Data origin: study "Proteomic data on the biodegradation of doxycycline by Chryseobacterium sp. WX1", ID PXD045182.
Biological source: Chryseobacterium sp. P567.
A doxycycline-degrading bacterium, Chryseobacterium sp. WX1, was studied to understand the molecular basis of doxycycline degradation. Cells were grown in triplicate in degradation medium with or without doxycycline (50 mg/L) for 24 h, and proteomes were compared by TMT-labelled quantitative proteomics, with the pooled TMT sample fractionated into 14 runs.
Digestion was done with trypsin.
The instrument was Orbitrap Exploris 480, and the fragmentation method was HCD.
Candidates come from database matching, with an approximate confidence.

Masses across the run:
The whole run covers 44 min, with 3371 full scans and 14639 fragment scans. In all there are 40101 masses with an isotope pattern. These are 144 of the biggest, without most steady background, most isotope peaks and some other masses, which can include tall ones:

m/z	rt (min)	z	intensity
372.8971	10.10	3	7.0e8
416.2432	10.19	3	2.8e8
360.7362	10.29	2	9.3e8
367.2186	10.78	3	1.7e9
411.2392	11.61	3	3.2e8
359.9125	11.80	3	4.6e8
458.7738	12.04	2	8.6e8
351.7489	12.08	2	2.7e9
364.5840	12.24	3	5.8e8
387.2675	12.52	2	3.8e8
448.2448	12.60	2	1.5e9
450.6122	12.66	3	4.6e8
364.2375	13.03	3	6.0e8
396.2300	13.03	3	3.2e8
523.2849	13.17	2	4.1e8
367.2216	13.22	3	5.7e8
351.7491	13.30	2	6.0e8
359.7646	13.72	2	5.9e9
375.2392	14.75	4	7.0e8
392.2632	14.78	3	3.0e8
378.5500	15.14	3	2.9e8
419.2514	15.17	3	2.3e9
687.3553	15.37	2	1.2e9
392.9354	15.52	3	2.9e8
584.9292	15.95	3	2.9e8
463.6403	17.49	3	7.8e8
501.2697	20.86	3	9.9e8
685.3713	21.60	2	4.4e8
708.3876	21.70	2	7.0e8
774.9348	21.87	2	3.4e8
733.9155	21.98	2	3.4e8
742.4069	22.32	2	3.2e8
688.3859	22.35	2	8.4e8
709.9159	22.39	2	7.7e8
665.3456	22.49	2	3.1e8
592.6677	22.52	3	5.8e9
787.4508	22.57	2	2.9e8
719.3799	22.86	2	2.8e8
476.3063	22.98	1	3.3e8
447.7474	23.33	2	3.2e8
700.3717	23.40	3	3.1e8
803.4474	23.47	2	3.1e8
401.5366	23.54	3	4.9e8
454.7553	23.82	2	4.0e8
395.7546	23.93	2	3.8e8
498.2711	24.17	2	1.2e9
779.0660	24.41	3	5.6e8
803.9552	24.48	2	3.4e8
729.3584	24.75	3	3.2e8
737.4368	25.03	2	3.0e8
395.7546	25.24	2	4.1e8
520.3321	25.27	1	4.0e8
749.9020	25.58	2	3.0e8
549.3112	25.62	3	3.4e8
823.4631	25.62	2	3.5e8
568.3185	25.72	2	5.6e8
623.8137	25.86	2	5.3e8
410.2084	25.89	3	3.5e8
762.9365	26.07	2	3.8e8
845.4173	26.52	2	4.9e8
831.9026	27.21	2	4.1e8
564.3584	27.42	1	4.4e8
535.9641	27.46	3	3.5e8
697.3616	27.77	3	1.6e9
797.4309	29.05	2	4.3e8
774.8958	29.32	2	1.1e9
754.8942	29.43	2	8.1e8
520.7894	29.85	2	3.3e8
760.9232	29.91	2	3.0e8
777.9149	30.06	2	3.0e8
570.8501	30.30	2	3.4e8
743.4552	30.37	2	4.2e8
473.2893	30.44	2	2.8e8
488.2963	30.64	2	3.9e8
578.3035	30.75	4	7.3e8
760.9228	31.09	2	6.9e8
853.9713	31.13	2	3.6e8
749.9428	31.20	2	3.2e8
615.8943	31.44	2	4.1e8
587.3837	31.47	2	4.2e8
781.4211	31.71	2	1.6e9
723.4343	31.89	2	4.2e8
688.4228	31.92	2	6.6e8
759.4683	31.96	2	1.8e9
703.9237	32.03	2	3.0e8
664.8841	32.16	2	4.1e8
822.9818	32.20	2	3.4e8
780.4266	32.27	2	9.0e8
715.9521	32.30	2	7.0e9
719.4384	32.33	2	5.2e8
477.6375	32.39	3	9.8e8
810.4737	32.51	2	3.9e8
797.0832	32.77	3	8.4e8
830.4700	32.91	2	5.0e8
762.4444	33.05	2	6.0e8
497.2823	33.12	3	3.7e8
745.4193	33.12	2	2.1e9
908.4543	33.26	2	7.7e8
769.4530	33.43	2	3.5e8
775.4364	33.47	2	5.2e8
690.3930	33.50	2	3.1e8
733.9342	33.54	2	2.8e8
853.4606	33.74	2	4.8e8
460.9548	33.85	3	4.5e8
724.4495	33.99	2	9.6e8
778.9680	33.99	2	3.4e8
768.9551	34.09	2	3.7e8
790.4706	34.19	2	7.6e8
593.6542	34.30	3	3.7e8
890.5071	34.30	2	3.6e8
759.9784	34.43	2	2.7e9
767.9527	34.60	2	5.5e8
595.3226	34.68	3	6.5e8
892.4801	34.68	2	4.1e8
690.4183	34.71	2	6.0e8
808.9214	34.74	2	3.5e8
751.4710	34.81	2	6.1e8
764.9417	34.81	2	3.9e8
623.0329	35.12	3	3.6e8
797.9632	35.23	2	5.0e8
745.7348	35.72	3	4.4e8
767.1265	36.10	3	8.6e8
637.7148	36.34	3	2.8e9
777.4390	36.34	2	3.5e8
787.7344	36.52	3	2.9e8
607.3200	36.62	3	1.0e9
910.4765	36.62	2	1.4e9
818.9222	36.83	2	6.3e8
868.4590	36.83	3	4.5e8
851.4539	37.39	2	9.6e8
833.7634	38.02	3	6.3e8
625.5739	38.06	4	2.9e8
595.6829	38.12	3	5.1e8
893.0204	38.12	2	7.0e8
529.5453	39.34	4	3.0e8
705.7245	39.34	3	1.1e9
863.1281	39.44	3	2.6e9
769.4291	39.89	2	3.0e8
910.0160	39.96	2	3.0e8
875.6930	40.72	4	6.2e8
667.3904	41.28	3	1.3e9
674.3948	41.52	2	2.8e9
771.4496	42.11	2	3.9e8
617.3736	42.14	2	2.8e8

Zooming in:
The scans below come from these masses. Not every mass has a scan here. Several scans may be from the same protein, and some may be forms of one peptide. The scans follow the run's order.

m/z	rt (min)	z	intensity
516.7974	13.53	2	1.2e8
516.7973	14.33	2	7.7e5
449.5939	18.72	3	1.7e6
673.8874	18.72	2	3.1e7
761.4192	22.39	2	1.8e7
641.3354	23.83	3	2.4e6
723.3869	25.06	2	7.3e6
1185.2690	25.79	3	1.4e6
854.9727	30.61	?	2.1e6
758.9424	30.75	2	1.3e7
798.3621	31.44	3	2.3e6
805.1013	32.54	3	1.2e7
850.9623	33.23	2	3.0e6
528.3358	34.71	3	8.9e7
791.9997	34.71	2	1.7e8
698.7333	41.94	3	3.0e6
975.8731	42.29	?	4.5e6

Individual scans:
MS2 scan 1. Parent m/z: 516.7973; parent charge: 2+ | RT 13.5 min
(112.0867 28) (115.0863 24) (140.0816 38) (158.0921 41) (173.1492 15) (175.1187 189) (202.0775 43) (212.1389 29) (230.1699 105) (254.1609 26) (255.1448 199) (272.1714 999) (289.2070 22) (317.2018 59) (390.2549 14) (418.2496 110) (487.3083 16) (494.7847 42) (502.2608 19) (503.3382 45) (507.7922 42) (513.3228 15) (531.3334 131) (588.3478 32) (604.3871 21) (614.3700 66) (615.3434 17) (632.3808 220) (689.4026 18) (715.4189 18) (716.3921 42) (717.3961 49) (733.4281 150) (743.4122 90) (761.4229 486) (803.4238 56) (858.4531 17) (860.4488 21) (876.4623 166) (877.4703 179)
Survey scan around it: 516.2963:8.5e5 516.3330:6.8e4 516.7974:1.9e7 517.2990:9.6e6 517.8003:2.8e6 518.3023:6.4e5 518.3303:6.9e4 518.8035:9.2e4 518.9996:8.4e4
Rank 1: [TMT6plex]-STLTEPR
How sure: 0.50
Not ruled out: [TMT6plex]-STITEPR (prob. 0.50)
Mass alone cannot separate the I and L versions.
Protein: Aldehyde dehydrogenase (EU348_04185, A0A411DJ84, Chryseobacterium indologenes)
Peak labels for the first candidate: y1 at 175.1187; y2 at 272.1714; y4 at 502.2608; y5 at 615.3434; y6 at 716.3921; b1 at 317.2018; b2 at 418.2496; b3 at 531.3334; b4 at 632.3808; b5 at 761.4229; y1-17 at 158.0921; y2-18 at 254.1609; y2-17 at 255.1448; b3-18 at 513.3228; b4-18 at 614.3700; b5-18 at 743.4122; a1 at 289.2070; a2 at 390.2549; a3 at 503.3382; a4 at 604.3871; a5 at 733.4281; parent-18^2 at 507.7922; R-17 immonium at 112.0867; tag ion at 230.1699

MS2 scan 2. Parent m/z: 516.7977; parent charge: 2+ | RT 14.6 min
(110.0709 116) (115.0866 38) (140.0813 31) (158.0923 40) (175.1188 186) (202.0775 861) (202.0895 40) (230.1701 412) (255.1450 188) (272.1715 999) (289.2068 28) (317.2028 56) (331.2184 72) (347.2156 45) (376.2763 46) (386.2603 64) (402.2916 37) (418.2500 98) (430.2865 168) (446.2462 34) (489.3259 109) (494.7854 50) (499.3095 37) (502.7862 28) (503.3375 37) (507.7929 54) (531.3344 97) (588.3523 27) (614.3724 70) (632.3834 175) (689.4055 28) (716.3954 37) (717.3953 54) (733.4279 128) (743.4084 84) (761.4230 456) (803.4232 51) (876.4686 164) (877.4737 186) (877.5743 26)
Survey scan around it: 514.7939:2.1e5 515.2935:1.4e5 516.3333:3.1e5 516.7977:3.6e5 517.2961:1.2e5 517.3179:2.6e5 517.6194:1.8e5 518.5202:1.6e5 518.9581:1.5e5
Rank 1: [TMT6plex]-STLTEPR
How sure: 0.50
Not ruled out: [TMT6plex]-STITEPR (prob. 0.50)
Mass alone cannot separate the I and L versions.
Protein: Aldehyde dehydrogenase (EU348_04185, A0A411DJ84, Chryseobacterium indologenes)
Peak labels for the first candidate: y1 at 175.1188; y2 at 272.1715; y6 at 716.3954; b1 at 317.2028; b2 at 418.2500; b3 at 531.3344; b4 at 632.3834; b5 at 761.4230; y1-17 at 158.0923; y2-17 at 255.1450; b4-18 at 614.3724; b5-18 at 743.4084; a1 at 289.2068; a3 at 503.3375; a5 at 733.4279; parent-18^2 at 507.7929; tag ion at 230.1701

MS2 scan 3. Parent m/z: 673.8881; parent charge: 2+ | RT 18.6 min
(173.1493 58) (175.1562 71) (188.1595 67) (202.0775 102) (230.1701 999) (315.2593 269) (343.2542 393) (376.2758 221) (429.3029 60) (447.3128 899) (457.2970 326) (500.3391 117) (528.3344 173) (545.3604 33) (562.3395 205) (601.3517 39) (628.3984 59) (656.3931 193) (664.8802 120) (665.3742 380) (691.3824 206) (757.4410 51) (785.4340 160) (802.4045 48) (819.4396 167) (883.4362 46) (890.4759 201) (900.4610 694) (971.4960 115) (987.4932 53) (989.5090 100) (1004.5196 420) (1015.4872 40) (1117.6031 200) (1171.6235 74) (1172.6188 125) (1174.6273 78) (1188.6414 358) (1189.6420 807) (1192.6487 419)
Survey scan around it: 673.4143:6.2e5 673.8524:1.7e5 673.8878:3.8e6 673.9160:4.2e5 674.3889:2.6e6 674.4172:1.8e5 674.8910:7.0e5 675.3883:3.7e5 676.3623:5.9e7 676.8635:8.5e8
Rank 1: [TMT6plex]-LNAQEDAK[TMT6plex]
How sure: 0.99
Not ruled out: nothing close
Protein: DUF1508 domain-containing protein (EU348_21925, A0A411DTM2, Chryseobacterium indologenes)
Peak labels: y1 at 376.2758; y2 at 447.3128; y3 at 562.3395; y4 at 691.3824; y5 at 819.4396; y6 at 890.4759; y7 at 1004.5196; b1 at 343.2542; b2 at 457.2970; b3 at 528.3344; b4 at 656.3931; b5 at 785.4340; b6 at 900.4610; b7 at 971.4960; y7-17 at 987.4932; b6-17 at 883.4362; a1 at 315.2593; a2 at 429.3029; a3 at 500.3391; a4 at 628.3984; a5 at 757.4410; parent-18^2 at 664.8802; parent-17^2 at 665.3742; tag ion at 230.1701

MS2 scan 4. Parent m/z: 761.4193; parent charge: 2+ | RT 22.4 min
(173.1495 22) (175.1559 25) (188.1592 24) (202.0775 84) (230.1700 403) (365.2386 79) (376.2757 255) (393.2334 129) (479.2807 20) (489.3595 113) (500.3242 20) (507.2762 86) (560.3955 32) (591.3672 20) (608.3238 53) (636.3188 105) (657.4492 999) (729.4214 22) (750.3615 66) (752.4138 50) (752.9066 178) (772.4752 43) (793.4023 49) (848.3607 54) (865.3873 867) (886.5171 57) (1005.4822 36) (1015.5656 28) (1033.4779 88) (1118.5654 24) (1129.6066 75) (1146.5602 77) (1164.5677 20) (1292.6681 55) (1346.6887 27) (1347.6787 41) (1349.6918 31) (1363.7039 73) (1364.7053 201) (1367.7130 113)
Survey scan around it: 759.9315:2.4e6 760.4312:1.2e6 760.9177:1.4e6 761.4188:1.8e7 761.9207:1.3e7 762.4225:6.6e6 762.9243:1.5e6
Rank 1: [TMT6plex]-YNENDPALK[TMT6plex]
How sure: 0.99
Not ruled out: nothing close
Protein: N-acetylmuramoyl-L-alanine amidase (EU348_12515, A0A411DU74, Chryseobacterium indologenes)
Peak labels: y1 at 376.2757; y2 at 489.3595; y3 at 560.3955; y4 at 657.4492; y5 at 772.4752; y6 at 886.5171; y7 at 1015.5656; y8 at 1129.6066; b1 at 393.2334; b2 at 507.2762; b3 at 636.3188; b4 at 750.3615; b5 at 865.3873; b7 at 1033.4779; b8 at 1146.5602; b5-17 at 848.3607; a1 at 365.2386; a2 at 479.2807; a3 at 608.3238; a7 at 1005.4822; a8 at 1118.5654; parent-18^2 at 752.4138; parent-17^2 at 752.9066; tag ion at 230.1700

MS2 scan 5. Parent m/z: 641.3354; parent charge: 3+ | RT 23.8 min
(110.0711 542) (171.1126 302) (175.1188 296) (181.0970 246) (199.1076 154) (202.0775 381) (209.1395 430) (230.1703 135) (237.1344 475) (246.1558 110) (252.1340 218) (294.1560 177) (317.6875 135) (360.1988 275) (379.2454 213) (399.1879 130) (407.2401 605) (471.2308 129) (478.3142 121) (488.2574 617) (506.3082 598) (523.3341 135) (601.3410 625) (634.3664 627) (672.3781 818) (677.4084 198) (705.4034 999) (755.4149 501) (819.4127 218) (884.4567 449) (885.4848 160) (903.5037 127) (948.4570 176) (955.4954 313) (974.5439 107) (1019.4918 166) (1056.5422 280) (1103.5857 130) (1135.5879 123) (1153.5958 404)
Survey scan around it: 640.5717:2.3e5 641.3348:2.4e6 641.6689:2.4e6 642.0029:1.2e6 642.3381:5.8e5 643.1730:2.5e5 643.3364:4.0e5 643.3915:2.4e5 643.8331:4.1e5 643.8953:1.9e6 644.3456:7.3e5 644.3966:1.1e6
Rank 1: HVGIVQAPTAEM[Oxidation]ALQNAR
How sure: 0.99
Not ruled out: nothing close
Protein: 1,2-phenylacetyl-CoA epoxidase subunit B (EU348_20030, A0A411DSN4, Chryseobacterium indologenes)
Peak labels: y1 at 175.1188; y2 at 246.1558; y3 at 360.1988; y4 at 488.2574; y5 at 601.3410; y6 at 672.3781; y7 at 819.4127; y8 at 948.4570; y9 at 1019.4918; b2 at 237.1344; b3 at 294.1560; b4 at 407.2401; b5 at 506.3082; b6 at 634.3664; b6^2 at 317.6875; b7 at 705.4034; b9 at 903.5037; b10 at 974.5439; b11 at 1103.5857; y4-17 at 471.2308; y7-64 at 755.4149; y9-64 at 955.4954; y10-64 at 1056.5422; y11-64 at 1153.5958; y17-17^2 at 884.4567; b9-18 at 885.4848; a2 at 209.1395; a4 at 379.2454; a5 at 478.3142; a7 at 677.4084; int. GI at 171.1126; int. PT-18 at 181.0970; int. PT at 199.1076; int. PTAE at 399.1879; H immonium at 110.0711

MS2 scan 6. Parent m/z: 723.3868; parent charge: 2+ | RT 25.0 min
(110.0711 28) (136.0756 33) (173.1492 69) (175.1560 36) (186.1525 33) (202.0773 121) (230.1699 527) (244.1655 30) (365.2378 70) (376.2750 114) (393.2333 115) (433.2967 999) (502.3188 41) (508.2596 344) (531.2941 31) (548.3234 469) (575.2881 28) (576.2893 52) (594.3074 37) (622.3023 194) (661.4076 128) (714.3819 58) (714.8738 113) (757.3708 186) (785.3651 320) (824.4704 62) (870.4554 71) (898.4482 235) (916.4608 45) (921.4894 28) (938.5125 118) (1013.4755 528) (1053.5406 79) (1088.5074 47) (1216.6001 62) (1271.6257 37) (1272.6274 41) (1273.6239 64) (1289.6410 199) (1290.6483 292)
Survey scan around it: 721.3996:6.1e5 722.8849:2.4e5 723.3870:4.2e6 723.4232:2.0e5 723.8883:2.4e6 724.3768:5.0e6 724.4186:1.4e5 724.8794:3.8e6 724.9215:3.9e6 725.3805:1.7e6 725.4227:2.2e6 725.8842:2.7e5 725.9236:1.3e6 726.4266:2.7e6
Rank 1: [TMT6plex]-YDNYIDGK[TMT6plex]
How sure: 0.99
Not ruled out: nothing close
Protein: Aldehyde dehydrogenase (EU348_04185, A0A411DJ84, Chryseobacterium indologenes)
Peak labels: y1 at 376.2750; y2 at 433.2967; y3 at 548.3234; y4 at 661.4076; y5 at 824.4704; y6 at 938.5125; y7 at 1053.5406; b1 at 393.2333; b2 at 508.2596; b3 at 622.3023; b4 at 785.3651; b5 at 898.4482; b6 at 1013.4755; y3-17 at 531.2941; y6-17 at 921.4894; a1 at 365.2378; a3 at 594.3074; a4 at 757.3708; a5 at 870.4554; parent-18^2 at 714.3819; parent-17^2 at 714.8738; Y immonium at 136.0756; tag ion at 230.1699

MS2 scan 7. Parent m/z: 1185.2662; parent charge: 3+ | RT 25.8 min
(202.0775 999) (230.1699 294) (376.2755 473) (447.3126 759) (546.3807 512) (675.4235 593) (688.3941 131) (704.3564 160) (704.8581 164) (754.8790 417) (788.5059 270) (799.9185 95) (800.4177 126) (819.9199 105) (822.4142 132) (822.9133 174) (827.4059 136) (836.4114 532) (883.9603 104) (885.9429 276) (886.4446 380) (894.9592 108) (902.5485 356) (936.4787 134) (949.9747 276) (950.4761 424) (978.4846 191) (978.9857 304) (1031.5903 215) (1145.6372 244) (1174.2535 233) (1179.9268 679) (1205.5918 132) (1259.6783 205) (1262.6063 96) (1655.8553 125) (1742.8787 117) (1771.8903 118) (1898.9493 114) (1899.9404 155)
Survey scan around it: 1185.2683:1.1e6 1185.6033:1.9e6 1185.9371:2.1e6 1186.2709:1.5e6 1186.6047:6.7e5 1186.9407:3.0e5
Rank 1: [TMT6plex]-SSQRPTAYGTETYVQGPNQNNENLEVAK[TMT6plex]
How sure: 0.99
Not ruled out: nothing close
Protein: N-acetylmuramoyl-L-alanine amidase (EU348_12515, A0A411DU74, Chryseobacterium indologenes)
Peak labels: y1 at 376.2755; y2 at 447.3126; y3 at 546.3807; y4 at 675.4235; y5 at 788.5059; y6 at 902.5485; y7 at 1031.5903; y8 at 1145.6372; y9 at 1259.6783; y12^2 at 799.9185; y13 at 1655.8553; b4 at 688.3941; b11^2 at 704.3564; b12^2 at 754.8790; b13^2 at 836.4114; b14^2 at 885.9429; b15 at 1898.9493; b15^2 at 949.9747; b16^2 at 978.4846; y13-17^2 at 819.9199; b13-18^2 at 827.4059; tag ion at 230.1699; b11^2 M+1 at 704.8581; y12^2 M+1 at 800.4177; b14^2 M+1 at 886.4446; b15^2 M+1 at 950.4761; b16^2 M+1 at 978.9857; b15 M+1 at 1899.9404

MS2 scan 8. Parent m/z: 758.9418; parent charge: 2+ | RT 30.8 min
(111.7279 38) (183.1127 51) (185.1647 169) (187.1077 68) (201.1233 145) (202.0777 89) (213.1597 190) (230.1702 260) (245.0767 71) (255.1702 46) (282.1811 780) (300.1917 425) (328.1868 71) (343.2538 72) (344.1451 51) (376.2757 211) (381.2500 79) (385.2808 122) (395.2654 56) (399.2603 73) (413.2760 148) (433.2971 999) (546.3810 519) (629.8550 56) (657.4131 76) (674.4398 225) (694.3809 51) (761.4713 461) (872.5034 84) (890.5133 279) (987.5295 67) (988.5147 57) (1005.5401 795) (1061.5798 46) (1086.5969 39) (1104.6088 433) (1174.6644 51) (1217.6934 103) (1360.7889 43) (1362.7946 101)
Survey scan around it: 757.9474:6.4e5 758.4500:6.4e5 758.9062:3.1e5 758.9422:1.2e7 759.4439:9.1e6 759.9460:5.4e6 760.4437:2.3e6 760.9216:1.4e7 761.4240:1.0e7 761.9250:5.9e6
Rank 1: LSVLVDESQIGK[TMT6plex]
How sure: 0.99
Not ruled out: nothing close
Protein: Efflux RND transporter periplasmic adaptor subunit (EU348_15830, A0A411DQB9, Chryseobacterium indologenes)
Peak labels: y1 at 376.2757; y2 at 433.2971; y3 at 546.3810; y4 at 674.4398; y5 at 761.4713; y6 at 890.5133; y7 at 1005.5401; y8 at 1104.6088; y9 at 1217.6934; b2 at 201.1233; b3 at 300.1917; b4 at 413.2760; y4-17 at 657.4131; y6-18 at 872.5034; y7-18 at 987.5295; y7-17 at 988.5147; y8-18 at 1086.5969; b2-18 at 183.1127; b3-18 at 282.1811; b4-18 at 395.2654; a4 at 385.2808; int. VL-28 at 185.1647; int. SV at 187.1077; int. VL at 213.1597; int. DE at 245.0767; int. LVD at 328.1868; int. VDE at 344.1451; int. SVLV at 399.2603; tag ion at 230.1702

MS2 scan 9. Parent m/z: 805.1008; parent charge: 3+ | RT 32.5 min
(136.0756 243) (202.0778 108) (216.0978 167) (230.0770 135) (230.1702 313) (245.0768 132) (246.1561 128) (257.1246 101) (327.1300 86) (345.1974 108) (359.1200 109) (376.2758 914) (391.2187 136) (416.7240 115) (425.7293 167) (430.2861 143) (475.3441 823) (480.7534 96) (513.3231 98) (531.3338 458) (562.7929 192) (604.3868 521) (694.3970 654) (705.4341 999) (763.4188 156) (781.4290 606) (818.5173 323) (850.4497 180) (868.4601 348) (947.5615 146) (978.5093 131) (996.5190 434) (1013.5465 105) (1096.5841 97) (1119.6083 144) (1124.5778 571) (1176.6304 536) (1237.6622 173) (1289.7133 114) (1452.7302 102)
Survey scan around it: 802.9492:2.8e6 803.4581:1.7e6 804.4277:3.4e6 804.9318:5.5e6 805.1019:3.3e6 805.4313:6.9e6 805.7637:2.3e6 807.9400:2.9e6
Rank 1: [TMT6plex]-SLTYSSQQIGGDELTEVK[TMT6plex]
How sure: 0.99
Not ruled out: nothing close
Protein: SusC/RagA family TonB-linked outer membrane protein (EU348_17845, A0A411DRF0, Chryseobacterium indologenes)
Peak labels: y1 at 376.2758; y2 at 475.3441; y3 at 604.3868; y4 at 705.4341; y5 at 818.5173; y6 at 947.5615; y8 at 1119.6083; y9 at 1176.6304; y10 at 1289.7133; b2 at 430.2861; b3 at 531.3338; b4 at 694.3970; b5 at 781.4290; b6 at 868.4601; b7 at 996.5190; b8 at 1124.5778; b9 at 1237.6622; b3-18 at 513.3231; b5-18 at 763.4188; b6-18 at 850.4497; b7-18 at 978.5093; a8 at 1096.5841; int. SQ at 216.0978; int. GGD at 230.0770; int. DE at 245.0768; int. QQ at 257.1246; int. GGDE at 359.1200; Y immonium at 136.0756; tag ion at 230.1702

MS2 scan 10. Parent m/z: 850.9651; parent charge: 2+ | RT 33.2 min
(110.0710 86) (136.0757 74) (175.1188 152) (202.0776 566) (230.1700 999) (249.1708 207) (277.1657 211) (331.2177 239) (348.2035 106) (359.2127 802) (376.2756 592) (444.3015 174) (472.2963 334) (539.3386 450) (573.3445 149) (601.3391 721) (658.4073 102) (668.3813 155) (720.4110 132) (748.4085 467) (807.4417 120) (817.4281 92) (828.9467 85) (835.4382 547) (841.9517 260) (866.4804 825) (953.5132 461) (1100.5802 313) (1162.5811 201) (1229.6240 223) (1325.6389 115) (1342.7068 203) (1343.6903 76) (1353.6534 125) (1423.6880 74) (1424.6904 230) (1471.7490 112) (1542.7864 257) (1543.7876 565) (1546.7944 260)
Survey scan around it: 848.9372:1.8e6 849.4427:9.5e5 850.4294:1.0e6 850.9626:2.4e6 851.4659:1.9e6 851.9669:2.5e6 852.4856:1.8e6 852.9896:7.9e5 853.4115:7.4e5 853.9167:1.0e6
Rank 1: [TMT6plex]-EIEFSPTEYK[TMT6plex]
How sure: 0.90
Not ruled out: nothing close
Protein: DNA-binding response regulator (EG352_17065, A0AAD0YVZ9, Chryseobacterium indologenes)
Peak labels: y1 at 376.2756; y2 at 539.3386; y3 at 668.3813; y5 at 866.4804; y6 at 953.5132; y7 at 1100.5802; y8 at 1229.6240; y9 at 1342.7068; b1 at 359.2127; b2 at 472.2963; b3 at 601.3391; b4 at 748.4085; b5 at 835.4382; b8 at 1162.5811; b9 at 1325.6389; b5-18 at 817.4281; a1 at 331.2177; a2 at 444.3015; a3 at 573.3445; a4 at 720.4110; a5 at 807.4417; parent-18^2 at 841.9517; Y immonium at 136.0757; tag ion at 230.1700

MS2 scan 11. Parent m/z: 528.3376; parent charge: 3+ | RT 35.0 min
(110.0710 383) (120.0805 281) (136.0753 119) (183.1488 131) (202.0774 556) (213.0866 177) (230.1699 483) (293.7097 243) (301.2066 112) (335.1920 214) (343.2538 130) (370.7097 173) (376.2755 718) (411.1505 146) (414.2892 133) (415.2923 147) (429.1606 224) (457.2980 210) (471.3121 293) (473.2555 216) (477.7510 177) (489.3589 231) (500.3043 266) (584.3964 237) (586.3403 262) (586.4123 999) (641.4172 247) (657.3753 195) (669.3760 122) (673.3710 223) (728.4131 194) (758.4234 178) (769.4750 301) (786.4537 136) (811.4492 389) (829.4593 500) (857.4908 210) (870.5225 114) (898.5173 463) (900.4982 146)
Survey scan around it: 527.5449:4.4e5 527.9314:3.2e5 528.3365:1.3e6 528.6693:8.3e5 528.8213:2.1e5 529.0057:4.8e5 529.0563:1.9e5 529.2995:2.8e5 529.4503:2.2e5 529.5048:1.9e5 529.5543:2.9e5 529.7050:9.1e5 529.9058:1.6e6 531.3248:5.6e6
Rank 1: [TMT6plex]-IQLGQEVPIK[TMT6plex]
How sure: 0.99
Not ruled out: nothing close
Protein: Efflux RND transporter periplasmic adaptor subunit (EU348_15830, A0A411DQB9, Chryseobacterium indologenes)
Peak labels: y1 at 376.2755; y2 at 489.3589; y3 at 586.4123; y3^2 at 293.7097; y7^2 at 500.3043; b1 at 343.2538; b2 at 471.3121; b3 at 584.3964; b4 at 641.4172; b5 at 769.4750; b6 at 898.5173; a6 at 870.5225; tag ion at 230.1699

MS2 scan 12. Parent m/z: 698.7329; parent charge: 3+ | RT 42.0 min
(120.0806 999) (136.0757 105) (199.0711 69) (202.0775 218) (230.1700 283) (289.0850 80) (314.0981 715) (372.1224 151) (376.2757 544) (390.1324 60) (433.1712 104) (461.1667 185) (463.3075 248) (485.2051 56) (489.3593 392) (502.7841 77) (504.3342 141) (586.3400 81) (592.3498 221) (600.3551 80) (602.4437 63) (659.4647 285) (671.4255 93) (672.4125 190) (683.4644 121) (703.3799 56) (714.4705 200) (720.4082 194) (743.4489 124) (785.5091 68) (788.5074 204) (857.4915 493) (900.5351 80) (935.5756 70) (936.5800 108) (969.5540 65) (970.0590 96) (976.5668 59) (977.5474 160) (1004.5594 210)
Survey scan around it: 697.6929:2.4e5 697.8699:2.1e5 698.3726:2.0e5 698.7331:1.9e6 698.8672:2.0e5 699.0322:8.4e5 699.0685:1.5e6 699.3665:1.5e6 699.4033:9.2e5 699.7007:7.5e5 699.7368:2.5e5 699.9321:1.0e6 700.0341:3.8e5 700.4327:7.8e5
Rank 1: [TMT6plex]-LTLDANFIGSLQESK[TMT6plex]
How sure: 0.99
Not ruled out: nothing close
Protein: SusC/RagA family TonB-linked outer membrane protein (EU348_17845, A0A411DRF0, Chryseobacterium indologenes)
Peak labels: y1 at 376.2757; y2 at 463.3075; y3 at 592.3498; y4 at 720.4082; y7 at 977.5474; b4 at 672.4125; b5 at 743.4489; b6 at 857.4915; b7 at 1004.5594; y4-17 at 703.3799; a7 at 976.5668; F immonium at 120.0806; tag ion at 230.1700

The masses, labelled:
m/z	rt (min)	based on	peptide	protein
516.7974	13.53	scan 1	[TMT6plex]-STLTEPR (I or L uncertain)	Aldehyde dehydrogenase (A0A411DJ84)
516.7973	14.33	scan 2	[TMT6plex]-STLTEPR (I or L uncertain)	Aldehyde dehydrogenase (A0A411DJ84)
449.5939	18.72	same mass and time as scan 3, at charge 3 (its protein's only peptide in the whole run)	[TMT6plex]-LNAQEDAK[TMT6plex]	DUF1508 domain-containing protein (A0A411DTM2) (rests on one peptide)
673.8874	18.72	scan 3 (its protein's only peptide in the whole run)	[TMT6plex]-LNAQEDAK[TMT6plex]	DUF1508 domain-containing protein (A0A411DTM2) (rests on one peptide)
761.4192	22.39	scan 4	[TMT6plex]-YNENDPALK[TMT6plex]	N-acetylmuramoyl-L-alanine amidase (A0A411DU74)
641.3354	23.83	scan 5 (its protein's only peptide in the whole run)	HVGIVQAPTAEM[Oxidation]ALQNAR	1,2-phenylacetyl-CoA epoxidase subunit B (A0A411DSN4) (rests on one peptide)
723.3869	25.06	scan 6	[TMT6plex]-YDNYIDGK[TMT6plex]	Aldehyde dehydrogenase (A0A411DJ84)
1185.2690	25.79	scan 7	[TMT6plex]-SSQRPTAYGTETYVQGPNQNNENLEVAK[TMT6plex]	N-acetylmuramoyl-L-alanine amidase (A0A411DU74)
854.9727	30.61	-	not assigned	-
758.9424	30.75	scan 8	LSVLVDESQIGK[TMT6plex]	Efflux RND transporter periplasmic adaptor subunit (A0A411DQB9)
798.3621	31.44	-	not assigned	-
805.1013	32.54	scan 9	[TMT6plex]-SLTYSSQQIGGDELTEVK[TMT6plex]	SusC/RagA family TonB-linked outer membrane protein (A0A411DRF0)
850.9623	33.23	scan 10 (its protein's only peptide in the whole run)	[TMT6plex]-EIEFSPTEYK[TMT6plex]	DNA-binding response regulator (A0AAD0YVZ9) (rests on one peptide)
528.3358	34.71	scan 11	[TMT6plex]-IQLGQEVPIK[TMT6plex]	Efflux RND transporter periplasmic adaptor subunit (A0A411DQB9)
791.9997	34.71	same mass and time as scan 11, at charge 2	[TMT6plex]-IQLGQEVPIK[TMT6plex]	Efflux RND transporter periplasmic adaptor subunit (A0A411DQB9)
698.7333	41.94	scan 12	[TMT6plex]-LTLDANFIGSLQESK[TMT6plex]	SusC/RagA family TonB-linked outer membrane protein (A0A411DRF0)
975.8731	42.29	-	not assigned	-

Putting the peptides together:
- Scans 1, 2 and 6: 2 peptides of Aldehyde dehydrogenase (EU348_04185, A0A411DJ84, Chryseobacterium indologenes). These scans cover residues 2-8 and 22-29 of its 509 residues.
- Scans 4 and 7: 2 peptides of N-acetylmuramoyl-L-alanine amidase (EU348_12515, A0A411DU74, Chryseobacterium indologenes). These scans cover residues 97-124 and 281-289 of its 414 residues.
- Scans 8 and 11: 2 peptides of Efflux RND transporter periplasmic adaptor subunit (EU348_15830, A0A411DQB9, Chryseobacterium indologenes). These scans cover residues 203-224 of its 353 residues.
- Scans 9 and 12: 2 peptides of SusC/RagA family TonB-linked outer membrane protein (EU348_17845, A0A411DRF0, Chryseobacterium indologenes). These scans cover residues 48-65 and 296-310 of its 986 residues.